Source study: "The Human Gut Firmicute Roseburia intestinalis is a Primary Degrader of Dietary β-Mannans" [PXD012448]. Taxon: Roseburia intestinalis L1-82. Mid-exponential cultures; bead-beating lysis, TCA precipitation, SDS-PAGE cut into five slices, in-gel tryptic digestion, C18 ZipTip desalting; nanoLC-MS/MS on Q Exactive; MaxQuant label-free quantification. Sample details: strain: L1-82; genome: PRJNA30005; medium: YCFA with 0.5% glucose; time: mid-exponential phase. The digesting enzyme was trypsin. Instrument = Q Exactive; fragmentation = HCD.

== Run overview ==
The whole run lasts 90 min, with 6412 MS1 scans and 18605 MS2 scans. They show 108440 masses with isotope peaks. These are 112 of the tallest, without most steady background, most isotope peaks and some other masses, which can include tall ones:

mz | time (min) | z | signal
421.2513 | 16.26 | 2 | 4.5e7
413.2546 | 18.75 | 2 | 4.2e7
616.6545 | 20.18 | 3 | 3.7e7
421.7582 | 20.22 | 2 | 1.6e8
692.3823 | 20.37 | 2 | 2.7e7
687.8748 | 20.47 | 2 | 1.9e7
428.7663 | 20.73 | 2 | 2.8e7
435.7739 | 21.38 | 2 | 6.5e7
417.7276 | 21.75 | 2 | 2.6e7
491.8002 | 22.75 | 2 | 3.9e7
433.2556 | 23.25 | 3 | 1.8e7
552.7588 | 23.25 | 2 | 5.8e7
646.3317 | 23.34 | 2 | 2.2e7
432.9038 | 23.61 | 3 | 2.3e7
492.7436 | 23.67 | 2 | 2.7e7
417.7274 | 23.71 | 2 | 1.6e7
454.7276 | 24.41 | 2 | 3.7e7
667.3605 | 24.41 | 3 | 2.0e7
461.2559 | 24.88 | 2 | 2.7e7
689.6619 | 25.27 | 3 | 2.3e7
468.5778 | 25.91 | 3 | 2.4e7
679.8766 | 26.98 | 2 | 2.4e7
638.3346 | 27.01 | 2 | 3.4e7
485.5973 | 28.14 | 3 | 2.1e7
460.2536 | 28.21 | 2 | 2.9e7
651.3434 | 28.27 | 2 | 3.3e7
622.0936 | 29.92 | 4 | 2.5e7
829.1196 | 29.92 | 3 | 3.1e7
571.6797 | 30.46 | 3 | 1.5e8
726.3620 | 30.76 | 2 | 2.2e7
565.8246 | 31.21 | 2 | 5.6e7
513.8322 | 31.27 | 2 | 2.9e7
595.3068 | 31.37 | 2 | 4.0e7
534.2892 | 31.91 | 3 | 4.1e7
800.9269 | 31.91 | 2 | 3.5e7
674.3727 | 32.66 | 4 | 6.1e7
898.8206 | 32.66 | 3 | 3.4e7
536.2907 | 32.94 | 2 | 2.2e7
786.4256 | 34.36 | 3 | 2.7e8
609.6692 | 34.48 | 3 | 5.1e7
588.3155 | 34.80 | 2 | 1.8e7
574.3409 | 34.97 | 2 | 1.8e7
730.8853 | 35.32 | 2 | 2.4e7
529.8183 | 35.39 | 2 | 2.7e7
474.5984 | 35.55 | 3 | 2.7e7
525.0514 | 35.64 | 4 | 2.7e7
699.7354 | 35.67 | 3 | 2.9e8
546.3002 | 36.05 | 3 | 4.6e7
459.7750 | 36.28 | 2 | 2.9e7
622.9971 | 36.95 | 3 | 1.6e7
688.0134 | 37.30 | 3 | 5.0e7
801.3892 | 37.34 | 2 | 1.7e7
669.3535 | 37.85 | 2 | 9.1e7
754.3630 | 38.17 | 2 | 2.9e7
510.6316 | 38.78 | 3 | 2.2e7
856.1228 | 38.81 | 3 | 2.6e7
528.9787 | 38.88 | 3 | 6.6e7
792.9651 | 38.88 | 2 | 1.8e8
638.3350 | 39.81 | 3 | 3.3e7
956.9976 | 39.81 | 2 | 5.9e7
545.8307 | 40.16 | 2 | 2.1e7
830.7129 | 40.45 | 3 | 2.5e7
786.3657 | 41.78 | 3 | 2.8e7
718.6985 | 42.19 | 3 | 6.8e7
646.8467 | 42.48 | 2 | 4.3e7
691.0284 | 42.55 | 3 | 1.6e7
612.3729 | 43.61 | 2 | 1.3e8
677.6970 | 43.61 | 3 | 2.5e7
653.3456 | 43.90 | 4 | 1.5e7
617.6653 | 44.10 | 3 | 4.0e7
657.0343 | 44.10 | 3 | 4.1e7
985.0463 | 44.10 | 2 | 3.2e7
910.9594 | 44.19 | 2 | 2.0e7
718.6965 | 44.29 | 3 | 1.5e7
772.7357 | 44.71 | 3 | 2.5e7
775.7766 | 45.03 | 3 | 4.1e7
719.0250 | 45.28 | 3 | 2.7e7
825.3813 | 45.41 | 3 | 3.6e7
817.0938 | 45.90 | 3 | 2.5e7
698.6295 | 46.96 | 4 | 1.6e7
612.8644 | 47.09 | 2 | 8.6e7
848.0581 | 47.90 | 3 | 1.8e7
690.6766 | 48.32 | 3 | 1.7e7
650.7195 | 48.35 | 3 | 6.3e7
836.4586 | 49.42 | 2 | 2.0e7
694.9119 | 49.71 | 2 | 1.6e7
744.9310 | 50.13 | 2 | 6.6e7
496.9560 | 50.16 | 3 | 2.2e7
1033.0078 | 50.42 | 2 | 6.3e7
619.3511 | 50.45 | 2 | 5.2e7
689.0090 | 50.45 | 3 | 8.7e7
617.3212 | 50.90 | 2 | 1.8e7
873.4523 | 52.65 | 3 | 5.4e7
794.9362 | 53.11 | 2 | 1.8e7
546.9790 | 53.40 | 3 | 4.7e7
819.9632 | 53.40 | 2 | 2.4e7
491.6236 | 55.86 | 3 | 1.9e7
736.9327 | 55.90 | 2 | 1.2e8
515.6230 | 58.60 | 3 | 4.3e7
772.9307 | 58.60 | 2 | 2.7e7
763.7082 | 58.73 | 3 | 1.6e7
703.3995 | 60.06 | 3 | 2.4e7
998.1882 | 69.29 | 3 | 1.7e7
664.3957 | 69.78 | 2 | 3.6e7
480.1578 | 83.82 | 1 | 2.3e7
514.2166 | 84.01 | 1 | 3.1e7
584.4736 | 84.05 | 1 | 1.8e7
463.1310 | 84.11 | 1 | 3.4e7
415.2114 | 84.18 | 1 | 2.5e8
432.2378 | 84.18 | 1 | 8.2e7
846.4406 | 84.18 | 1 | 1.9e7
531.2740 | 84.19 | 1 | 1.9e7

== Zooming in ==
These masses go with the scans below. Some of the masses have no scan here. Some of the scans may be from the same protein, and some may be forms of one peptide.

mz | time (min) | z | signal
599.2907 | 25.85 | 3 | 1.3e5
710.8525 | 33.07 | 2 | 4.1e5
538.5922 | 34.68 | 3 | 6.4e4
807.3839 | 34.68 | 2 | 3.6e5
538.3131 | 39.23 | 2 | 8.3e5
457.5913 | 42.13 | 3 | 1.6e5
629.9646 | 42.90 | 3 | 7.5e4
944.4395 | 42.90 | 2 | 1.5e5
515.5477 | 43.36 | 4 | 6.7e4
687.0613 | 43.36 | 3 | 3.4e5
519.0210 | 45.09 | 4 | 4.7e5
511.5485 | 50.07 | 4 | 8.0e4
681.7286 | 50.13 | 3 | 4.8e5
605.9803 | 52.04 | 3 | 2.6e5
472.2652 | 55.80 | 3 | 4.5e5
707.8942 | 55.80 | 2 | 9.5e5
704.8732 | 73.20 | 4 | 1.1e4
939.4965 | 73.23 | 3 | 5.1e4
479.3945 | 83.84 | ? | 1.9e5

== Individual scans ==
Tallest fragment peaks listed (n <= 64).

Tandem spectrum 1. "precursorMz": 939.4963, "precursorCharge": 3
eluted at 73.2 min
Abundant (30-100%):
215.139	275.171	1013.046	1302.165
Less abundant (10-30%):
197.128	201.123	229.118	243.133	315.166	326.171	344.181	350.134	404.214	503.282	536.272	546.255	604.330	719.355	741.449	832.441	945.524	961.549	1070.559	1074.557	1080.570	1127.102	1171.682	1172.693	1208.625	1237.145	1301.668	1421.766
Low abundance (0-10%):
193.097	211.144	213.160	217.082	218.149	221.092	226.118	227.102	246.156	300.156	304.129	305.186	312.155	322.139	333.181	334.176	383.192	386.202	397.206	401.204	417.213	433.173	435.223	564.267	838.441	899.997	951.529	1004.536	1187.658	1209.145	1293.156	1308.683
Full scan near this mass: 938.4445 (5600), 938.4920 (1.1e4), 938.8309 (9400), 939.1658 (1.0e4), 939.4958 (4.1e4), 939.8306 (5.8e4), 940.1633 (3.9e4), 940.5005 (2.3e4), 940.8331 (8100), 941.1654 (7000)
Marked peaks: y2 at 218.149 | y3 at 275.171 | y4 at 404.214 | y5 at 503.282 | y6 at 604.330 | y7 at 719.355 | y8 at 832.441 | y9 at 945.524 | y10 at 1074.557 | y11 at 1187.658 | y16 2+ at 899.997 | y18 2+ at 1013.046 | y19 2+ at 1070.559 | y20 2+ at 1127.102 | y21 2+ at 1208.625 | y22 2+ at 1237.145 | y23 2+ at 1301.668 | b2 at 215.139 | b3 at 344.181 | b4 at 401.204 | b5 at 564.267 | y2-NH3 at 201.123 | y4-H2O at 386.202 | y18-NH3 2+ at 1004.536 | y23-NH3 2+ at 1293.156 | b2-H2O at 197.128 | b3-H2O at 326.171 | b4-H2O at 383.192 | b5-H2O at 546.255 | a5 at 536.272 | int. GY-CO at 193.097 | int. DT at 217.082 | int. GY at 221.092 | int. PE at 227.102 | int. LD at 229.118 | int. LE at 243.133 | int. LEG at 300.156 | int. GYL at 334.176 | int. EGY at 350.134 | y23 2+ M+1 at 1302.165
Likeliest peptide: TLEGYLDPEVERNLLEIIDTVEGAK
Confidence: 99%

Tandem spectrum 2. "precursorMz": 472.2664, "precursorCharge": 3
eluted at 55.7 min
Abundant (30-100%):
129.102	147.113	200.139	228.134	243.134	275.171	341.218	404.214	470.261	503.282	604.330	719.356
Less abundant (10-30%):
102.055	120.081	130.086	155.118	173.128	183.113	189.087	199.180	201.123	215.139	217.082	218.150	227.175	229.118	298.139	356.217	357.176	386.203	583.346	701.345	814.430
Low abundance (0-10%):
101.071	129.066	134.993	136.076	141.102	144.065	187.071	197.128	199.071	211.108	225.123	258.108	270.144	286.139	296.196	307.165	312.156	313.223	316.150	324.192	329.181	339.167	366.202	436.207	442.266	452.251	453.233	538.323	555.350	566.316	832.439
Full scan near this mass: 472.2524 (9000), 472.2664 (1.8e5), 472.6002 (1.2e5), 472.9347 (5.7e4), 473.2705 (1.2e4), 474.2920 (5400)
Compared with scan 1, the neutral mass is about 1401.69 Da lighter. Shared peaks include that scan's y2, y3, y4, y5, y6, y7 and y8.
Marked peaks: y1 at 147.113 | y2 at 218.150 | y3 at 275.171 | y4 at 404.214 | y5 at 503.282 | y6 at 604.330 | y7 at 719.356 | y8 at 832.439 | b2 at 228.134 | b3 at 341.218 | b4 at 470.261 | b5 at 583.346 | y1-H2O at 129.102 | y1-NH3 at 130.086 | y2-NH3 at 201.123 | y4-H2O at 386.203 | y7-H2O at 701.345 | y8-H2O at 814.430 | b2-NH3 at 211.108 | b3-NH3 at 324.192 | b4-H2O at 452.251 | b4-NH3 at 453.233 | b5-NH3 at 566.316 | a2 at 200.139 | a3 at 313.223 | a4 at 442.266 | a5 at 555.350 | int. GA-CO at 101.071 | int. GA at 129.066 | int. EG at 187.071 | int. DT-CO at 189.087 | int. DT-H2O at 199.071 | int. LL-CO at 199.180 | int. LE-CO at 215.139 | int. DT at 217.082 | int. LE-H2O at 225.123 | int. LL at 227.175 | int. ID at 229.118 | int. LE at 243.134 | int. EGA at 258.108 | int. VEG at 286.139 | int. DTV-H2O at 298.139 | int. DTV at 316.150 | int. LLE at 356.217 | int. VEGA at 357.176 | E immonium at 102.055
Likeliest peptide: NLLEIIDTVEGAK
Confidence: 99%

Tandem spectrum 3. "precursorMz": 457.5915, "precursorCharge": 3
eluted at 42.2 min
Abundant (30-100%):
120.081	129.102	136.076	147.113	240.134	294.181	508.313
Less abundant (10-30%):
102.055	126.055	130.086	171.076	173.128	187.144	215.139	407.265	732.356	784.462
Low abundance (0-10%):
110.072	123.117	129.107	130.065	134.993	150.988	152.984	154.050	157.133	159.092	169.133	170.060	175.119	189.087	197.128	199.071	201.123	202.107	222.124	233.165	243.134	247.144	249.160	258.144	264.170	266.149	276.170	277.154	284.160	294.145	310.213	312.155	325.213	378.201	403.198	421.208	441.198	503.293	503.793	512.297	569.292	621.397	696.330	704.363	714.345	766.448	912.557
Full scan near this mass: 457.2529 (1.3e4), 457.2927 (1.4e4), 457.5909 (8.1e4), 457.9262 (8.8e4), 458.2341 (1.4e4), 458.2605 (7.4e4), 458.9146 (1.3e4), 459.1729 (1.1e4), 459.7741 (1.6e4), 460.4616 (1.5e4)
Marked peaks: y1 at 147.113 | y2 at 294.181 | y3 at 407.265 | y4 at 508.313 | y5 at 621.397 | y6 at 784.462 | y7 at 912.557 | y1-H2O at 129.102 | y1-NH3 at 130.086 | y2-H2O at 276.170 | y2-NH3 at 277.154 | y6-H2O at 766.448 | y8-H2O 2+ at 512.297 | b2-H2O at 199.071 | b3-H2O at 312.155 | b4-H2O at 441.198 | b5-H2O at 569.292 | b6-H2O at 732.356 | a1 at 102.055 | a2 at 189.087 | int. SI-CO at 173.128 | int. LT-CO at 187.144 | int. LT-H2O at 197.128 | int. SI at 201.123 | int. LT at 215.139 | int. EK-H2O at 240.134 | int. IE at 243.134 | int. EK at 258.144 | int. YLT at 378.201 | int. EKY-H2O at 403.198 | int. EKY at 421.208 | F immonium at 120.081 | Y immonium at 136.076
Likeliest peptide: ESIEKYLTLFK
Confidence: 99%

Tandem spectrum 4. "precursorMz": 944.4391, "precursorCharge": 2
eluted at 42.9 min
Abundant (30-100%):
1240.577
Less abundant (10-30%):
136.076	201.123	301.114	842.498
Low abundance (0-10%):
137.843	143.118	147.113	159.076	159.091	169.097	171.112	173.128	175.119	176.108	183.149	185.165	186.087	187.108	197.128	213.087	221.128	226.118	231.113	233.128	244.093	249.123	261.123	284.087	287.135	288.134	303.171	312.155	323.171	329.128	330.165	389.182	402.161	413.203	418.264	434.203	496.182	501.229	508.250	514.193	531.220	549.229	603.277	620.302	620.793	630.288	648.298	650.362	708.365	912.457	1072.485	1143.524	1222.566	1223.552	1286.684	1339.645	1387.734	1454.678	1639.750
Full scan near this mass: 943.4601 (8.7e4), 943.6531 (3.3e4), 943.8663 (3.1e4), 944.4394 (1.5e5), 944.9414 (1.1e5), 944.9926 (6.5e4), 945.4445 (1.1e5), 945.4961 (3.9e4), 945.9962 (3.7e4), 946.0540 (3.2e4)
Marked peaks: y1 at 175.119 | y4 at 508.250 | y6 at 708.365 | y8 at 912.457 | y9 at 1072.485 | y10 at 1143.524 | y11 at 1240.577 | y11 2+ at 620.793 | y12 at 1339.645 | y13 at 1454.678 | y15 at 1639.750 | b2 at 249.123 | b4 at 434.203 | b5 at 549.229 | b6 at 648.298 | y2-NH3 at 287.135 | y11-H2O at 1222.566 | y11-NH3 at 1223.552 | b2-H2O at 231.113 | b3-H2O at 288.134 | b5-H2O at 531.220 | b6-H2O at 630.288 | a2 at 221.128 | a6 at 620.302 | int. IG-CO at 143.118 | int. TG at 159.076 | int. PA at 169.097 | int. IG at 171.112 | int. SI-CO at 173.128 | int. GQ at 186.087 | int. VP at 197.128 | int. SI at 201.123 | int. QD at 244.093 | int. GQD at 301.114 | int. DVP at 312.155 | int. PAC(cam) at 329.128 | int. TGQD at 402.161
Likeliest peptide: FTGQDVPAC(cam)GFSIGFER
Confidence: 99%

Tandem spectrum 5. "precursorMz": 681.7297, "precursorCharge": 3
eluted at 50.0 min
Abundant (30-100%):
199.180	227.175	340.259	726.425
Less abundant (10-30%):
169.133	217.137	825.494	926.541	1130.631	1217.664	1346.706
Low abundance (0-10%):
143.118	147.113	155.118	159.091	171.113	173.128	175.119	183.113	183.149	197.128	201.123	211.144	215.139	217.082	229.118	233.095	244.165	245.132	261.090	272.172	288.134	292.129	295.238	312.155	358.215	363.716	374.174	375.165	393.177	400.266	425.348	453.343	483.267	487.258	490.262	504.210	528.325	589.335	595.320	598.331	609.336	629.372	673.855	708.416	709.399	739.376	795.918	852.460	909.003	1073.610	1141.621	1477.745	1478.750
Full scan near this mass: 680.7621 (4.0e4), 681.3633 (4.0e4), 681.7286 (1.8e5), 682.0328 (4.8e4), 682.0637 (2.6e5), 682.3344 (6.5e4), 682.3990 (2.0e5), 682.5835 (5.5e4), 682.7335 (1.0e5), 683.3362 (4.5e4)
Marked peaks: y1 at 147.113 | y2 at 244.165 | y3 at 400.266 | y4 at 528.325 | y5 at 629.372 | y6 at 726.425 | y6 2+ at 363.716 | y7 at 825.494 | y8 at 926.541 | y9 at 1073.610 | y10 at 1130.631 | y11 at 1217.664 | y11 2+ at 609.336 | y12 at 1346.706 | y12 2+ at 673.855 | y13 at 1477.745 | y13 2+ at 739.376 | y14 2+ at 795.918 | y15 2+ at 852.460 | y16 2+ at 909.003 | b2 at 227.175 | b3 at 340.259 | b4 at 453.343 | y6-H2O at 708.416 | y6-NH3 at 709.399 | a2 at 199.180 | a4 at 425.348 | int. VP-CO at 169.133 | int. TV-CO at 173.128 | int. TV-H2O at 183.113 | int. VP at 197.128 | int. TV at 201.123 | int. ES at 217.082 | int. LM-CO at 217.137 | int. ME-CO at 233.095 | int. LM at 245.132 | int. ME at 261.090 | int. SGF at 292.129 | int. LLM at 358.215 | int. LME at 374.174 | int. SGFT at 393.177 | int. PTQR at 483.267 | int. LLME at 487.258 | y13 M+1 at 1478.750
Likeliest peptide: IILLLMESGFTVPTQRPK
Confidence: 99%

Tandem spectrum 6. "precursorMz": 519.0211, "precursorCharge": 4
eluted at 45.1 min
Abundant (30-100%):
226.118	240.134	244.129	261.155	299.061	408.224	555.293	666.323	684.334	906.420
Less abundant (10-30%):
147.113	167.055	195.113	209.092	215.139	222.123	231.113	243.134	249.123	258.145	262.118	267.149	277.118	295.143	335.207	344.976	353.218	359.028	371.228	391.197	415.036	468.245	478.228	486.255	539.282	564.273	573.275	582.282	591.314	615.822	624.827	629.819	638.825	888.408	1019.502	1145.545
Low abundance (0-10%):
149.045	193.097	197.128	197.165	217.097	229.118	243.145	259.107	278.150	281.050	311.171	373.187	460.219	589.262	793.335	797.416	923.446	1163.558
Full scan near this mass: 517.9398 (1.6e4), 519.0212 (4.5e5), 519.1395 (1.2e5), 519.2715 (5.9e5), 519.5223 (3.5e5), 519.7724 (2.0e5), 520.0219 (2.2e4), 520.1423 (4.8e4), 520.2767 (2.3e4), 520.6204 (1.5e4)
Marked peaks: y1 at 147.113 | y2 at 261.155 | y3 at 408.224 | y4 at 555.293 | y4 2+ at 278.150 | y5 at 684.334 | y6 at 797.416 | b2 at 258.145 | b3 at 371.228 | b4 at 486.255 | b8 at 906.420 | b10 at 1163.558 | b10 2+ at 582.282 | b11 2+ at 638.825 | y2-H2O at 243.145 | y2-NH3 at 244.129 | y3-NH3 at 391.197 | y5-H2O at 666.323 | b2-H2O at 240.134 | b3-H2O at 353.218 | b4-H2O at 468.245 | b5-H2O at 539.282 | b8-H2O at 888.408 | b10-H2O at 1145.545 | b10-H2O 2+ at 573.275 | b11-H2O 2+ at 629.819 | int. EI-CO at 215.139 | int. LD at 229.118 | int. EI at 243.134 | int. EF-CO at 249.123 | int. EF-H2O at 259.107 | int. FN at 262.118 | int. FF-CO at 267.149 | int. EF at 277.118 | int. FF at 295.143 | int. EGYK at 478.228
Likeliest peptide: EKLDAEGYKEIIEFFNK
Confidence: 99%

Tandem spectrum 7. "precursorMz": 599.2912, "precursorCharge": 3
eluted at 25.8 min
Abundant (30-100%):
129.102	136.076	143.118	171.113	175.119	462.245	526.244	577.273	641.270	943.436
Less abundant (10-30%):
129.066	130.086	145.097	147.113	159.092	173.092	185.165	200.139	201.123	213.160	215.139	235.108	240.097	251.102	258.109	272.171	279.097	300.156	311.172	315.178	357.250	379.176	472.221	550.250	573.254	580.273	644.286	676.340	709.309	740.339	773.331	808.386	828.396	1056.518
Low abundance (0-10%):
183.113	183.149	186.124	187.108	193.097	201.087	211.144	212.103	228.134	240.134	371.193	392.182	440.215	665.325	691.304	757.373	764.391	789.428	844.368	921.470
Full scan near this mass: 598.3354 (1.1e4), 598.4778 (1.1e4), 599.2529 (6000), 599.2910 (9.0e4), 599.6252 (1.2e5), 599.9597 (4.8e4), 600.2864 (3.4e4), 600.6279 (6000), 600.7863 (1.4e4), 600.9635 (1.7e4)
Marked peaks: y1 at 175.119 | y3 at 379.176 | y4 at 526.244 | y5 at 641.270 | y6 at 740.339 | b2 at 171.113 | b3 at 300.156 | b4 at 371.193 | b7 at 757.373 | b9 at 943.436 | b9 2+ at 472.221 | b10 at 1056.518 | y3-CH4SO at 315.178 | y4-CH4SO at 462.245 | y5-CH4SO at 577.273 | y6-CH4SO at 676.340 | y7-CH4SO at 789.428 | a2 at 143.118
Likeliest peptide: VAEAKEEADLVDFGM(ox)R
Confidence: 99%
Probably mixed in: YDIVEDGNFK (2+, m/z 600.28): y1 at 147.113 | b2 at 279.097 | b3 at 392.182 | y5 at 580.273 | y6 at 709.309 | y7 at 808.386 | y8 at 921.470

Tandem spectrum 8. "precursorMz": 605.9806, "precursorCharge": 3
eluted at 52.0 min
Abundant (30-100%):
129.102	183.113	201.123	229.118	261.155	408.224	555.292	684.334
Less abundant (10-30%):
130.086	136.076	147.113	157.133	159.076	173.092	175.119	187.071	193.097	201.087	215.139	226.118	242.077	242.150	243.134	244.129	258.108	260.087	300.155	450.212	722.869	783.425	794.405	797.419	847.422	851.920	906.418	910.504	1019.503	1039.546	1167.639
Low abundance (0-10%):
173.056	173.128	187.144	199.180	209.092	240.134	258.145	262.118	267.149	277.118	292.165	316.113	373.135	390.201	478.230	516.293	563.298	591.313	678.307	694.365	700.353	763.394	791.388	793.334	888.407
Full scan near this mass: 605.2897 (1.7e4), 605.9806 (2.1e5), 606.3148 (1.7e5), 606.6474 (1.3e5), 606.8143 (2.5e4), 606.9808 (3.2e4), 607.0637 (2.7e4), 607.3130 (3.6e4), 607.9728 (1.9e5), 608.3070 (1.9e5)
Against scan 6, this peptide measures about 257.14 Da lighter. Shared peaks include that scan's y1, y2, y3, y4, y5 and y6. Moved by the same mass: scan 6's b4 to 229.118 (b2 here), b10 to 906.418 (b8 here).
Marked peaks: y1 at 147.113 | y2 at 261.155 | y3 at 408.224 | y4 at 555.292 | y5 at 684.334 | y6 at 797.419 | y7 at 910.504 | y8 at 1039.546 | y9 at 1167.639 | y11 2+ at 694.365 | y13 2+ at 794.405 | y14 2+ at 851.920 | b2 at 229.118 | b3 at 300.155 | b8 at 906.418 | b9 at 1019.503 | y1-H2O at 129.102 | y1-NH3 at 130.086 | y2-NH3 at 244.129 | b8-H2O at 888.407 | a2 at 201.123 | int. DA-CO at 159.076 | int. AE-CO at 173.092 | int. DA at 187.071 | int. AE at 201.087 | int. EI-CO at 215.139 | int. KE-H2O at 240.134 | int. EI at 243.134 | int. AEG at 258.108 | int. KE at 258.145 | int. FN at 262.118 | int. EF at 277.118 | int. YK at 292.165 | int. DAE at 316.113 | int. DAEG at 373.135 | int. IEF at 390.201 | int. EGYK at 478.230 | Y immonium at 136.076
Likeliest peptide: LDAEGYKEIIEFFNK
Confidence: 99%
Probably mixed in: DGSIGAIADGIFHIGM(ox)AR (3+, m/z 606.31): b2 at 173.056 | y1 at 175.119 | b3 at 260.087 | y4 at 450.212 | y5 at 563.298 | y6 at 700.353 | y7 at 847.422

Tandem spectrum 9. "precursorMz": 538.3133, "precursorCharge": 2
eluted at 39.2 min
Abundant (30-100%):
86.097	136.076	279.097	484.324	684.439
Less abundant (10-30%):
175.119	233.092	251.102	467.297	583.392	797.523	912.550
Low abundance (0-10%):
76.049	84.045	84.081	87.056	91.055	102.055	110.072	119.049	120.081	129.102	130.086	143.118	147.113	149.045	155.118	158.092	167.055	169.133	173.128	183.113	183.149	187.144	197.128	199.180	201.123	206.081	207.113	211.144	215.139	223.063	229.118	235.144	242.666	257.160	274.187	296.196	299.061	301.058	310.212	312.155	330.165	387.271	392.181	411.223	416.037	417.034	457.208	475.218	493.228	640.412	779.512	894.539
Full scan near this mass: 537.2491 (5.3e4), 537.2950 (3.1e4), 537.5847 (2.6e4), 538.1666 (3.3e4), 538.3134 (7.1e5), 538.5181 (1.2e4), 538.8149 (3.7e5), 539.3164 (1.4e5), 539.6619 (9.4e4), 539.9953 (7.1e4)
Marked peaks: y1 at 175.119 | y2 at 274.187 | y3 at 387.271 | y4 at 484.324 | y4 2+ at 242.666 | y5 at 583.392 | y6 at 684.439 | y7 at 797.523 | y8 at 912.550 | b2 at 279.097 | b3 at 392.181 | b4 at 493.228 | y1-NH3 at 158.092 | y2-NH3 at 257.160 | y4-NH3 at 467.297 | y7-H2O at 779.512 | y8-H2O at 894.539 | b4-H2O at 475.218 | a2 at 251.102 | int. VP-CO at 169.133 | int. TV-CO at 173.128 | int. TV-H2O at 183.113 | int. PL-CO at 183.149 | int. LT-CO at 187.144 | int. VP at 197.128 | int. TV at 201.123 | int. PL at 211.144 | int. LT at 215.139 | int. DL at 229.118 | int. VPL at 310.212 | int. DLT-H2O at 312.155 | int. DLT at 330.165 | L/I immonium at 86.097 | Y immonium at 136.076
Likeliest peptide: YDLTVPLVR
Confidence: 99%

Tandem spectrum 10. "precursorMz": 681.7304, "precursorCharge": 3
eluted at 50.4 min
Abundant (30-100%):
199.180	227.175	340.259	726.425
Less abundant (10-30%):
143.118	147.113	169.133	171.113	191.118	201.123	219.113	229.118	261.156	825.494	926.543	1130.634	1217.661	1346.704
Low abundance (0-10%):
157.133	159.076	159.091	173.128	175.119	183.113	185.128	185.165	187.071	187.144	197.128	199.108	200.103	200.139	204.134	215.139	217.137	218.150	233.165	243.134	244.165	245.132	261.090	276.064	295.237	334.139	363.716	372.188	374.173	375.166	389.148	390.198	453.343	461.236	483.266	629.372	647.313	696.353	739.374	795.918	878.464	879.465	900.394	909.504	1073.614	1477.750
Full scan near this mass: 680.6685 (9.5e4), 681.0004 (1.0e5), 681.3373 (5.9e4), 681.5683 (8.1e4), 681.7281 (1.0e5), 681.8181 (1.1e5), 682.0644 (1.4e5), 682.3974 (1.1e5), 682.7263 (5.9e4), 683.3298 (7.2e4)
The same precursor as scan 5 and at about the same time. Recurring here: that scan's y8, y9, y10, y11, y12, y13, y13 2+ and y14 2+.
Marked peaks: y1 at 147.113 | y2 at 244.165 | y5 at 629.372 | y6 at 726.425 | y6 2+ at 363.716 | y7 at 825.494 | y8 at 926.543 | y9 at 1073.614 | y10 at 1130.634 | y11 at 1217.661 | y12 at 1346.704 | y13 at 1477.750 | y13 2+ at 739.374 | y14 2+ at 795.918 | b2 at 227.175 | b3 at 340.259 | b4 at 453.343 | a2 at 199.180 | int. VP-CO at 169.133 | int. PT-CO at 171.113 | int. TV-CO at 173.128 | int. TV-H2O at 183.113 | int. VP at 197.128 | int. PT at 199.108 | int. TV at 201.123 | int. LM-CO at 217.137 | int. LM at 245.132 | int. ME at 261.090 | int. LME at 374.173 | int. PTQR at 483.266
Likeliest peptide: IILLLMESGFTVPTQRPK
Confidence: 99%

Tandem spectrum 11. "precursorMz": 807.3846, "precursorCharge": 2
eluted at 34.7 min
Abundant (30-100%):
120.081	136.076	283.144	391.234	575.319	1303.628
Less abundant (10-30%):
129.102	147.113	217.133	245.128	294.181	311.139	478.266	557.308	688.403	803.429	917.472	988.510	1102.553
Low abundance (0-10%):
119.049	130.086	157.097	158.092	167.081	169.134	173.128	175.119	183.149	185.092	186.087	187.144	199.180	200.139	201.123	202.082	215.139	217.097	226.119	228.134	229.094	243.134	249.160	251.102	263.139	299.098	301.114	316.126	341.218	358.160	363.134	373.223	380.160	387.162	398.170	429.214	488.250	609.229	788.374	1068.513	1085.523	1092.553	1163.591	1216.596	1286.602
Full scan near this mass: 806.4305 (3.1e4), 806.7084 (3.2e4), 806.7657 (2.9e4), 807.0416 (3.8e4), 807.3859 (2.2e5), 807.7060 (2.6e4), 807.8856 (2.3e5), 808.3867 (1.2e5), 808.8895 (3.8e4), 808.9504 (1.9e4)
Marked peaks: y1 at 147.113 | y2 at 294.181 | y3 at 391.234 | y4 at 478.266 | y5 at 575.319 | y6 at 688.403 | y7 at 803.429 | y8 at 917.472 | y9 at 988.510 | y10 at 1102.553 | y11 at 1216.596 | y12 at 1303.628 | b2 at 311.139 | b3 at 398.170 | y1-H2O at 129.102 | y1-NH3 at 130.086 | y3-H2O at 373.223 | y5-H2O at 557.308 | y10-NH3 at 1085.523 | y12-NH3 at 1286.602 | b3-H2O at 380.160 | b5-NH3 at 609.229 | a2 at 283.144 | int. PS-CO at 157.097 | int. NA-CO at 158.092 | int. PS-H2O at 167.081 | int. PS at 185.092 | int. NA at 186.087 | int. SN at 202.082 | int. PF-CO at 217.133 | int. NN at 229.094 | int. PF at 245.128 | int. YS at 251.102 | int. AND at 301.114 | int. SNN at 316.126 | int. SNNA at 387.162 | int. PSPF at 429.214 | F immonium at 120.081 | Y immonium at 136.076
Likeliest peptide: FYSNNANDLPSPFK
Confidence: 99%

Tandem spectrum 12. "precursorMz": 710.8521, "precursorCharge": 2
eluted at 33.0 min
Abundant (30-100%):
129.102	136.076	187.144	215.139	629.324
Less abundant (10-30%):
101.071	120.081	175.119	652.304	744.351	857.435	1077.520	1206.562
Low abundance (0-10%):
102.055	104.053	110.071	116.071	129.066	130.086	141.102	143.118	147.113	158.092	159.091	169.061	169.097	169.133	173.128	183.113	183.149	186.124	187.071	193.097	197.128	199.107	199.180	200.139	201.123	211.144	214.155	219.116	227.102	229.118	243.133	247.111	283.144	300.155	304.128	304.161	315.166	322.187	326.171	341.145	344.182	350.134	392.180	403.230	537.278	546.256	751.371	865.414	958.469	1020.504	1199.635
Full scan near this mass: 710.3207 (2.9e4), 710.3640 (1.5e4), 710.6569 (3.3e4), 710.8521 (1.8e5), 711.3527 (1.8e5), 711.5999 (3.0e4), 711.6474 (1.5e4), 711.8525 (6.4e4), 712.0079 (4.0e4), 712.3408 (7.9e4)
Marked peaks: y1 at 175.119 | y2 at 304.161 | y3 at 403.230 | y5 at 629.324 | y6 at 744.351 | y7 at 857.435 | y8 at 1020.504 | y9 at 1077.520 | y10 at 1206.562 | b2 at 215.139 | b3 at 344.182 | y1-NH3 at 158.092 | b2-H2O at 197.128 | b3-H2O at 326.171 | b5-H2O at 546.256 | a2 at 187.144 | int. EG-H2O at 169.061 | int. EG at 187.071 | int. PE-CO at 199.107 | int. PE at 227.102 | int. LE at 243.133 | int. LEG at 300.155 | int. EGY at 350.134 | E immonium at 102.055 | Y immonium at 136.076
Likeliest peptide: TLEGYLDPEVER
Confidence: 99%
Probably mixed in: IDYVM(ox)VEGDPENVDAQYR (3+, m/z 710.32): b2 at 229.118 | b3 at 392.180 | y4 at 537.278 | y5 at 652.304 | y6 at 751.371 | y7 at 865.414

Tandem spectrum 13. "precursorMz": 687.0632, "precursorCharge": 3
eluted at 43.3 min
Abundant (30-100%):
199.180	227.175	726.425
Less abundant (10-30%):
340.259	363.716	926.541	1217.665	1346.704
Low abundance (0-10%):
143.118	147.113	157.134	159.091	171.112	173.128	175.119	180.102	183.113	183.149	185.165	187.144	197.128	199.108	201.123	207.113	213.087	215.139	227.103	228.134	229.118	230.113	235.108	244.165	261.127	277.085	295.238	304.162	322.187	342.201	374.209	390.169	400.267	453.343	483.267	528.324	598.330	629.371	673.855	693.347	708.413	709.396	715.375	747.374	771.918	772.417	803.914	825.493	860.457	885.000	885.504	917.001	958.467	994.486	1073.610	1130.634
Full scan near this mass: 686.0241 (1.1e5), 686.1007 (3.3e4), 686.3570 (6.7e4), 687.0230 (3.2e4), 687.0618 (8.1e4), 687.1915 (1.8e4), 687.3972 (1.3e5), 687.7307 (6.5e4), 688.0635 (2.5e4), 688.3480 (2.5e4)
Compared with scan 10, the neutral mass is about 16.00 Da heavier. Recurring here: scan 10's y6, y6 2+, y7, y8, y9, y10, y11 and y12. Shifted by that mass, divided by the ion's charge: scan 10's y13 2+ to 747.374, y14 2+ to 803.914.
Marked peaks: y1 at 147.113 | y2 at 244.165 | y3 at 400.267 | y4 at 528.324 | y5 at 629.371 | y6 at 726.425 | y6 2+ at 363.716 | y7 at 825.493 | y8 at 926.541 | y9 at 1073.610 | y10 at 1130.634 | y11 at 1217.665 | y12 at 1346.704 | y12 2+ at 673.855 | y13 2+ at 747.374 | y14 2+ at 803.914 | y15 2+ at 860.457 | y16 2+ at 917.001 | b2 at 227.175 | b3 at 340.259 | b4 at 453.343 | y6-H2O at 708.413 | y6-NH3 at 709.396 | y13-CH4SO 2+ at 715.375 | y14-CH4SO 2+ at 771.918 | y16-CH4SO 2+ at 885.000 | a2 at 199.180 | int. PT-CO at 171.112 | int. TV-CO at 173.128 | int. TV-H2O at 183.113 | int. VP at 197.128 | int. PT at 199.108 | int. TV at 201.123 | int. TQ at 230.113 | int. LM(ox) at 261.127 | int. M(ox)E at 277.085 | int. LLM(ox) at 374.209 | int. LM(ox)E at 390.169 | int. PTQR at 483.267 | y14-CH4SO 2+ M+1 at 772.417 | y16-CH4SO 2+ M+1 at 885.504
Likeliest peptide: IILLLM(ox)ESGFTVPTQRPK
Confidence: 99%

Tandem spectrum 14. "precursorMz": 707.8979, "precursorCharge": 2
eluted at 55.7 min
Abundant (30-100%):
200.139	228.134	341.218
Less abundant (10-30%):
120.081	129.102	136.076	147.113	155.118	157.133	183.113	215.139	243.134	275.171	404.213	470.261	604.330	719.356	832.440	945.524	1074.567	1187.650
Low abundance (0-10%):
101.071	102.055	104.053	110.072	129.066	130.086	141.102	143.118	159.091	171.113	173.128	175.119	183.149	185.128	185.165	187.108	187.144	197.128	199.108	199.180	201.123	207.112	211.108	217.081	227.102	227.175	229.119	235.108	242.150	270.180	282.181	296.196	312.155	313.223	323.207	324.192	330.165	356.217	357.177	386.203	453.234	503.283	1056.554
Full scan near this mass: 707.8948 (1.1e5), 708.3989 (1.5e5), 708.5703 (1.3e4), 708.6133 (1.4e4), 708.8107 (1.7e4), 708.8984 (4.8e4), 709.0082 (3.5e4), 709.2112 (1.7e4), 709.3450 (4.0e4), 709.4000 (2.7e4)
Same neutral mass as scan 2, in a different charge state and at about the same time. Recurring here: that scan's b4, y1, y3, y4, y5, y6, y7 and y8.
Marked peaks: y1 at 147.113 | y3 at 275.171 | y4 at 404.213 | y5 at 503.283 | y6 at 604.330 | y7 at 719.356 | y8 at 832.440 | y9 at 945.524 | y10 at 1074.567 | y11 at 1187.650 | b2 at 228.134 | b3 at 341.218 | b4 at 470.261 | y1-H2O at 129.102 | y1-NH3 at 130.086 | y2-NH3 at 201.123 | y4-H2O at 386.203 | y10-H2O at 1056.554 | b2-NH3 at 211.108 | b3-H2O at 323.207 | b3-NH3 at 324.192 | b4-NH3 at 453.234 | a2 at 200.139 | a3 at 313.223 | int. GA-CO at 101.071 | int. GA at 129.066 | int. LL-CO at 199.180 | int. LE-CO at 215.139 | int. DT at 217.081 | int. LL at 227.175 | int. ID at 229.119 | int. LE at 243.134 | int. IDT-H2O at 312.155 | int. IDT at 330.165 | int. LLE at 356.217 | int. VEGA at 357.177 | E immonium at 102.055
Likeliest peptide: NLLEIIDTVEGAK
Confidence: 99%

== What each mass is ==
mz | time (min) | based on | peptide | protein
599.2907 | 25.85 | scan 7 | VAEAKEEADLVDFGM(ox)R | hisS
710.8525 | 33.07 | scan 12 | TLEGYLDPEVER | hisS
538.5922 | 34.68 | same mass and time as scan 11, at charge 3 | FYSNNANDLPSPFK | hisS
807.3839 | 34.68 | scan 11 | FYSNNANDLPSPFK | hisS
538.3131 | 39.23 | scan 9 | YDLTVPLVR | hisS
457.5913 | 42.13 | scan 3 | ESIEKYLTLFK | hisS
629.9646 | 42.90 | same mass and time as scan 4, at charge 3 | FTGQDVPAC(cam)GFSIGFER | hisS
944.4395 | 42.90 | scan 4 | FTGQDVPAC(cam)GFSIGFER | hisS
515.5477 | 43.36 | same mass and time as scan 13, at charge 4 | IILLLM(ox)ESGFTVPTQRPK | hisS
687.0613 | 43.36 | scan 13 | IILLLM(ox)ESGFTVPTQRPK | hisS
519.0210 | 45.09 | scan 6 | EKLDAEGYKEIIEFFNK | hisS
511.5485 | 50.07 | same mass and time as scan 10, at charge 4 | IILLLMESGFTVPTQRPK | hisS
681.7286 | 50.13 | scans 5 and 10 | IILLLMESGFTVPTQRPK | hisS
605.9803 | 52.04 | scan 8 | LDAEGYKEIIEFFNK | hisS
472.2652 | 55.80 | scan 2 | NLLEIIDTVEGAK | hisS
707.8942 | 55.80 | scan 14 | NLLEIIDTVEGAK | hisS
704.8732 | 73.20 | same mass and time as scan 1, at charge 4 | TLEGYLDPEVERNLLEIIDTVEGAK | hisS
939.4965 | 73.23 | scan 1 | TLEGYLDPEVERNLLEIIDTVEGAK | hisS
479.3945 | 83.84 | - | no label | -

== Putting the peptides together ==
- Scans 1, 2, 3, 4, 5, 6, 7, 8, 9, 10, 11, 12, 13 and 14: 11 peptides of Histidine--tRNA ligase (hisS, C7G6Y8). These scans cover residues 76-114, 224-234, 249-273, 321-355 and 400-416 of its 416 residues.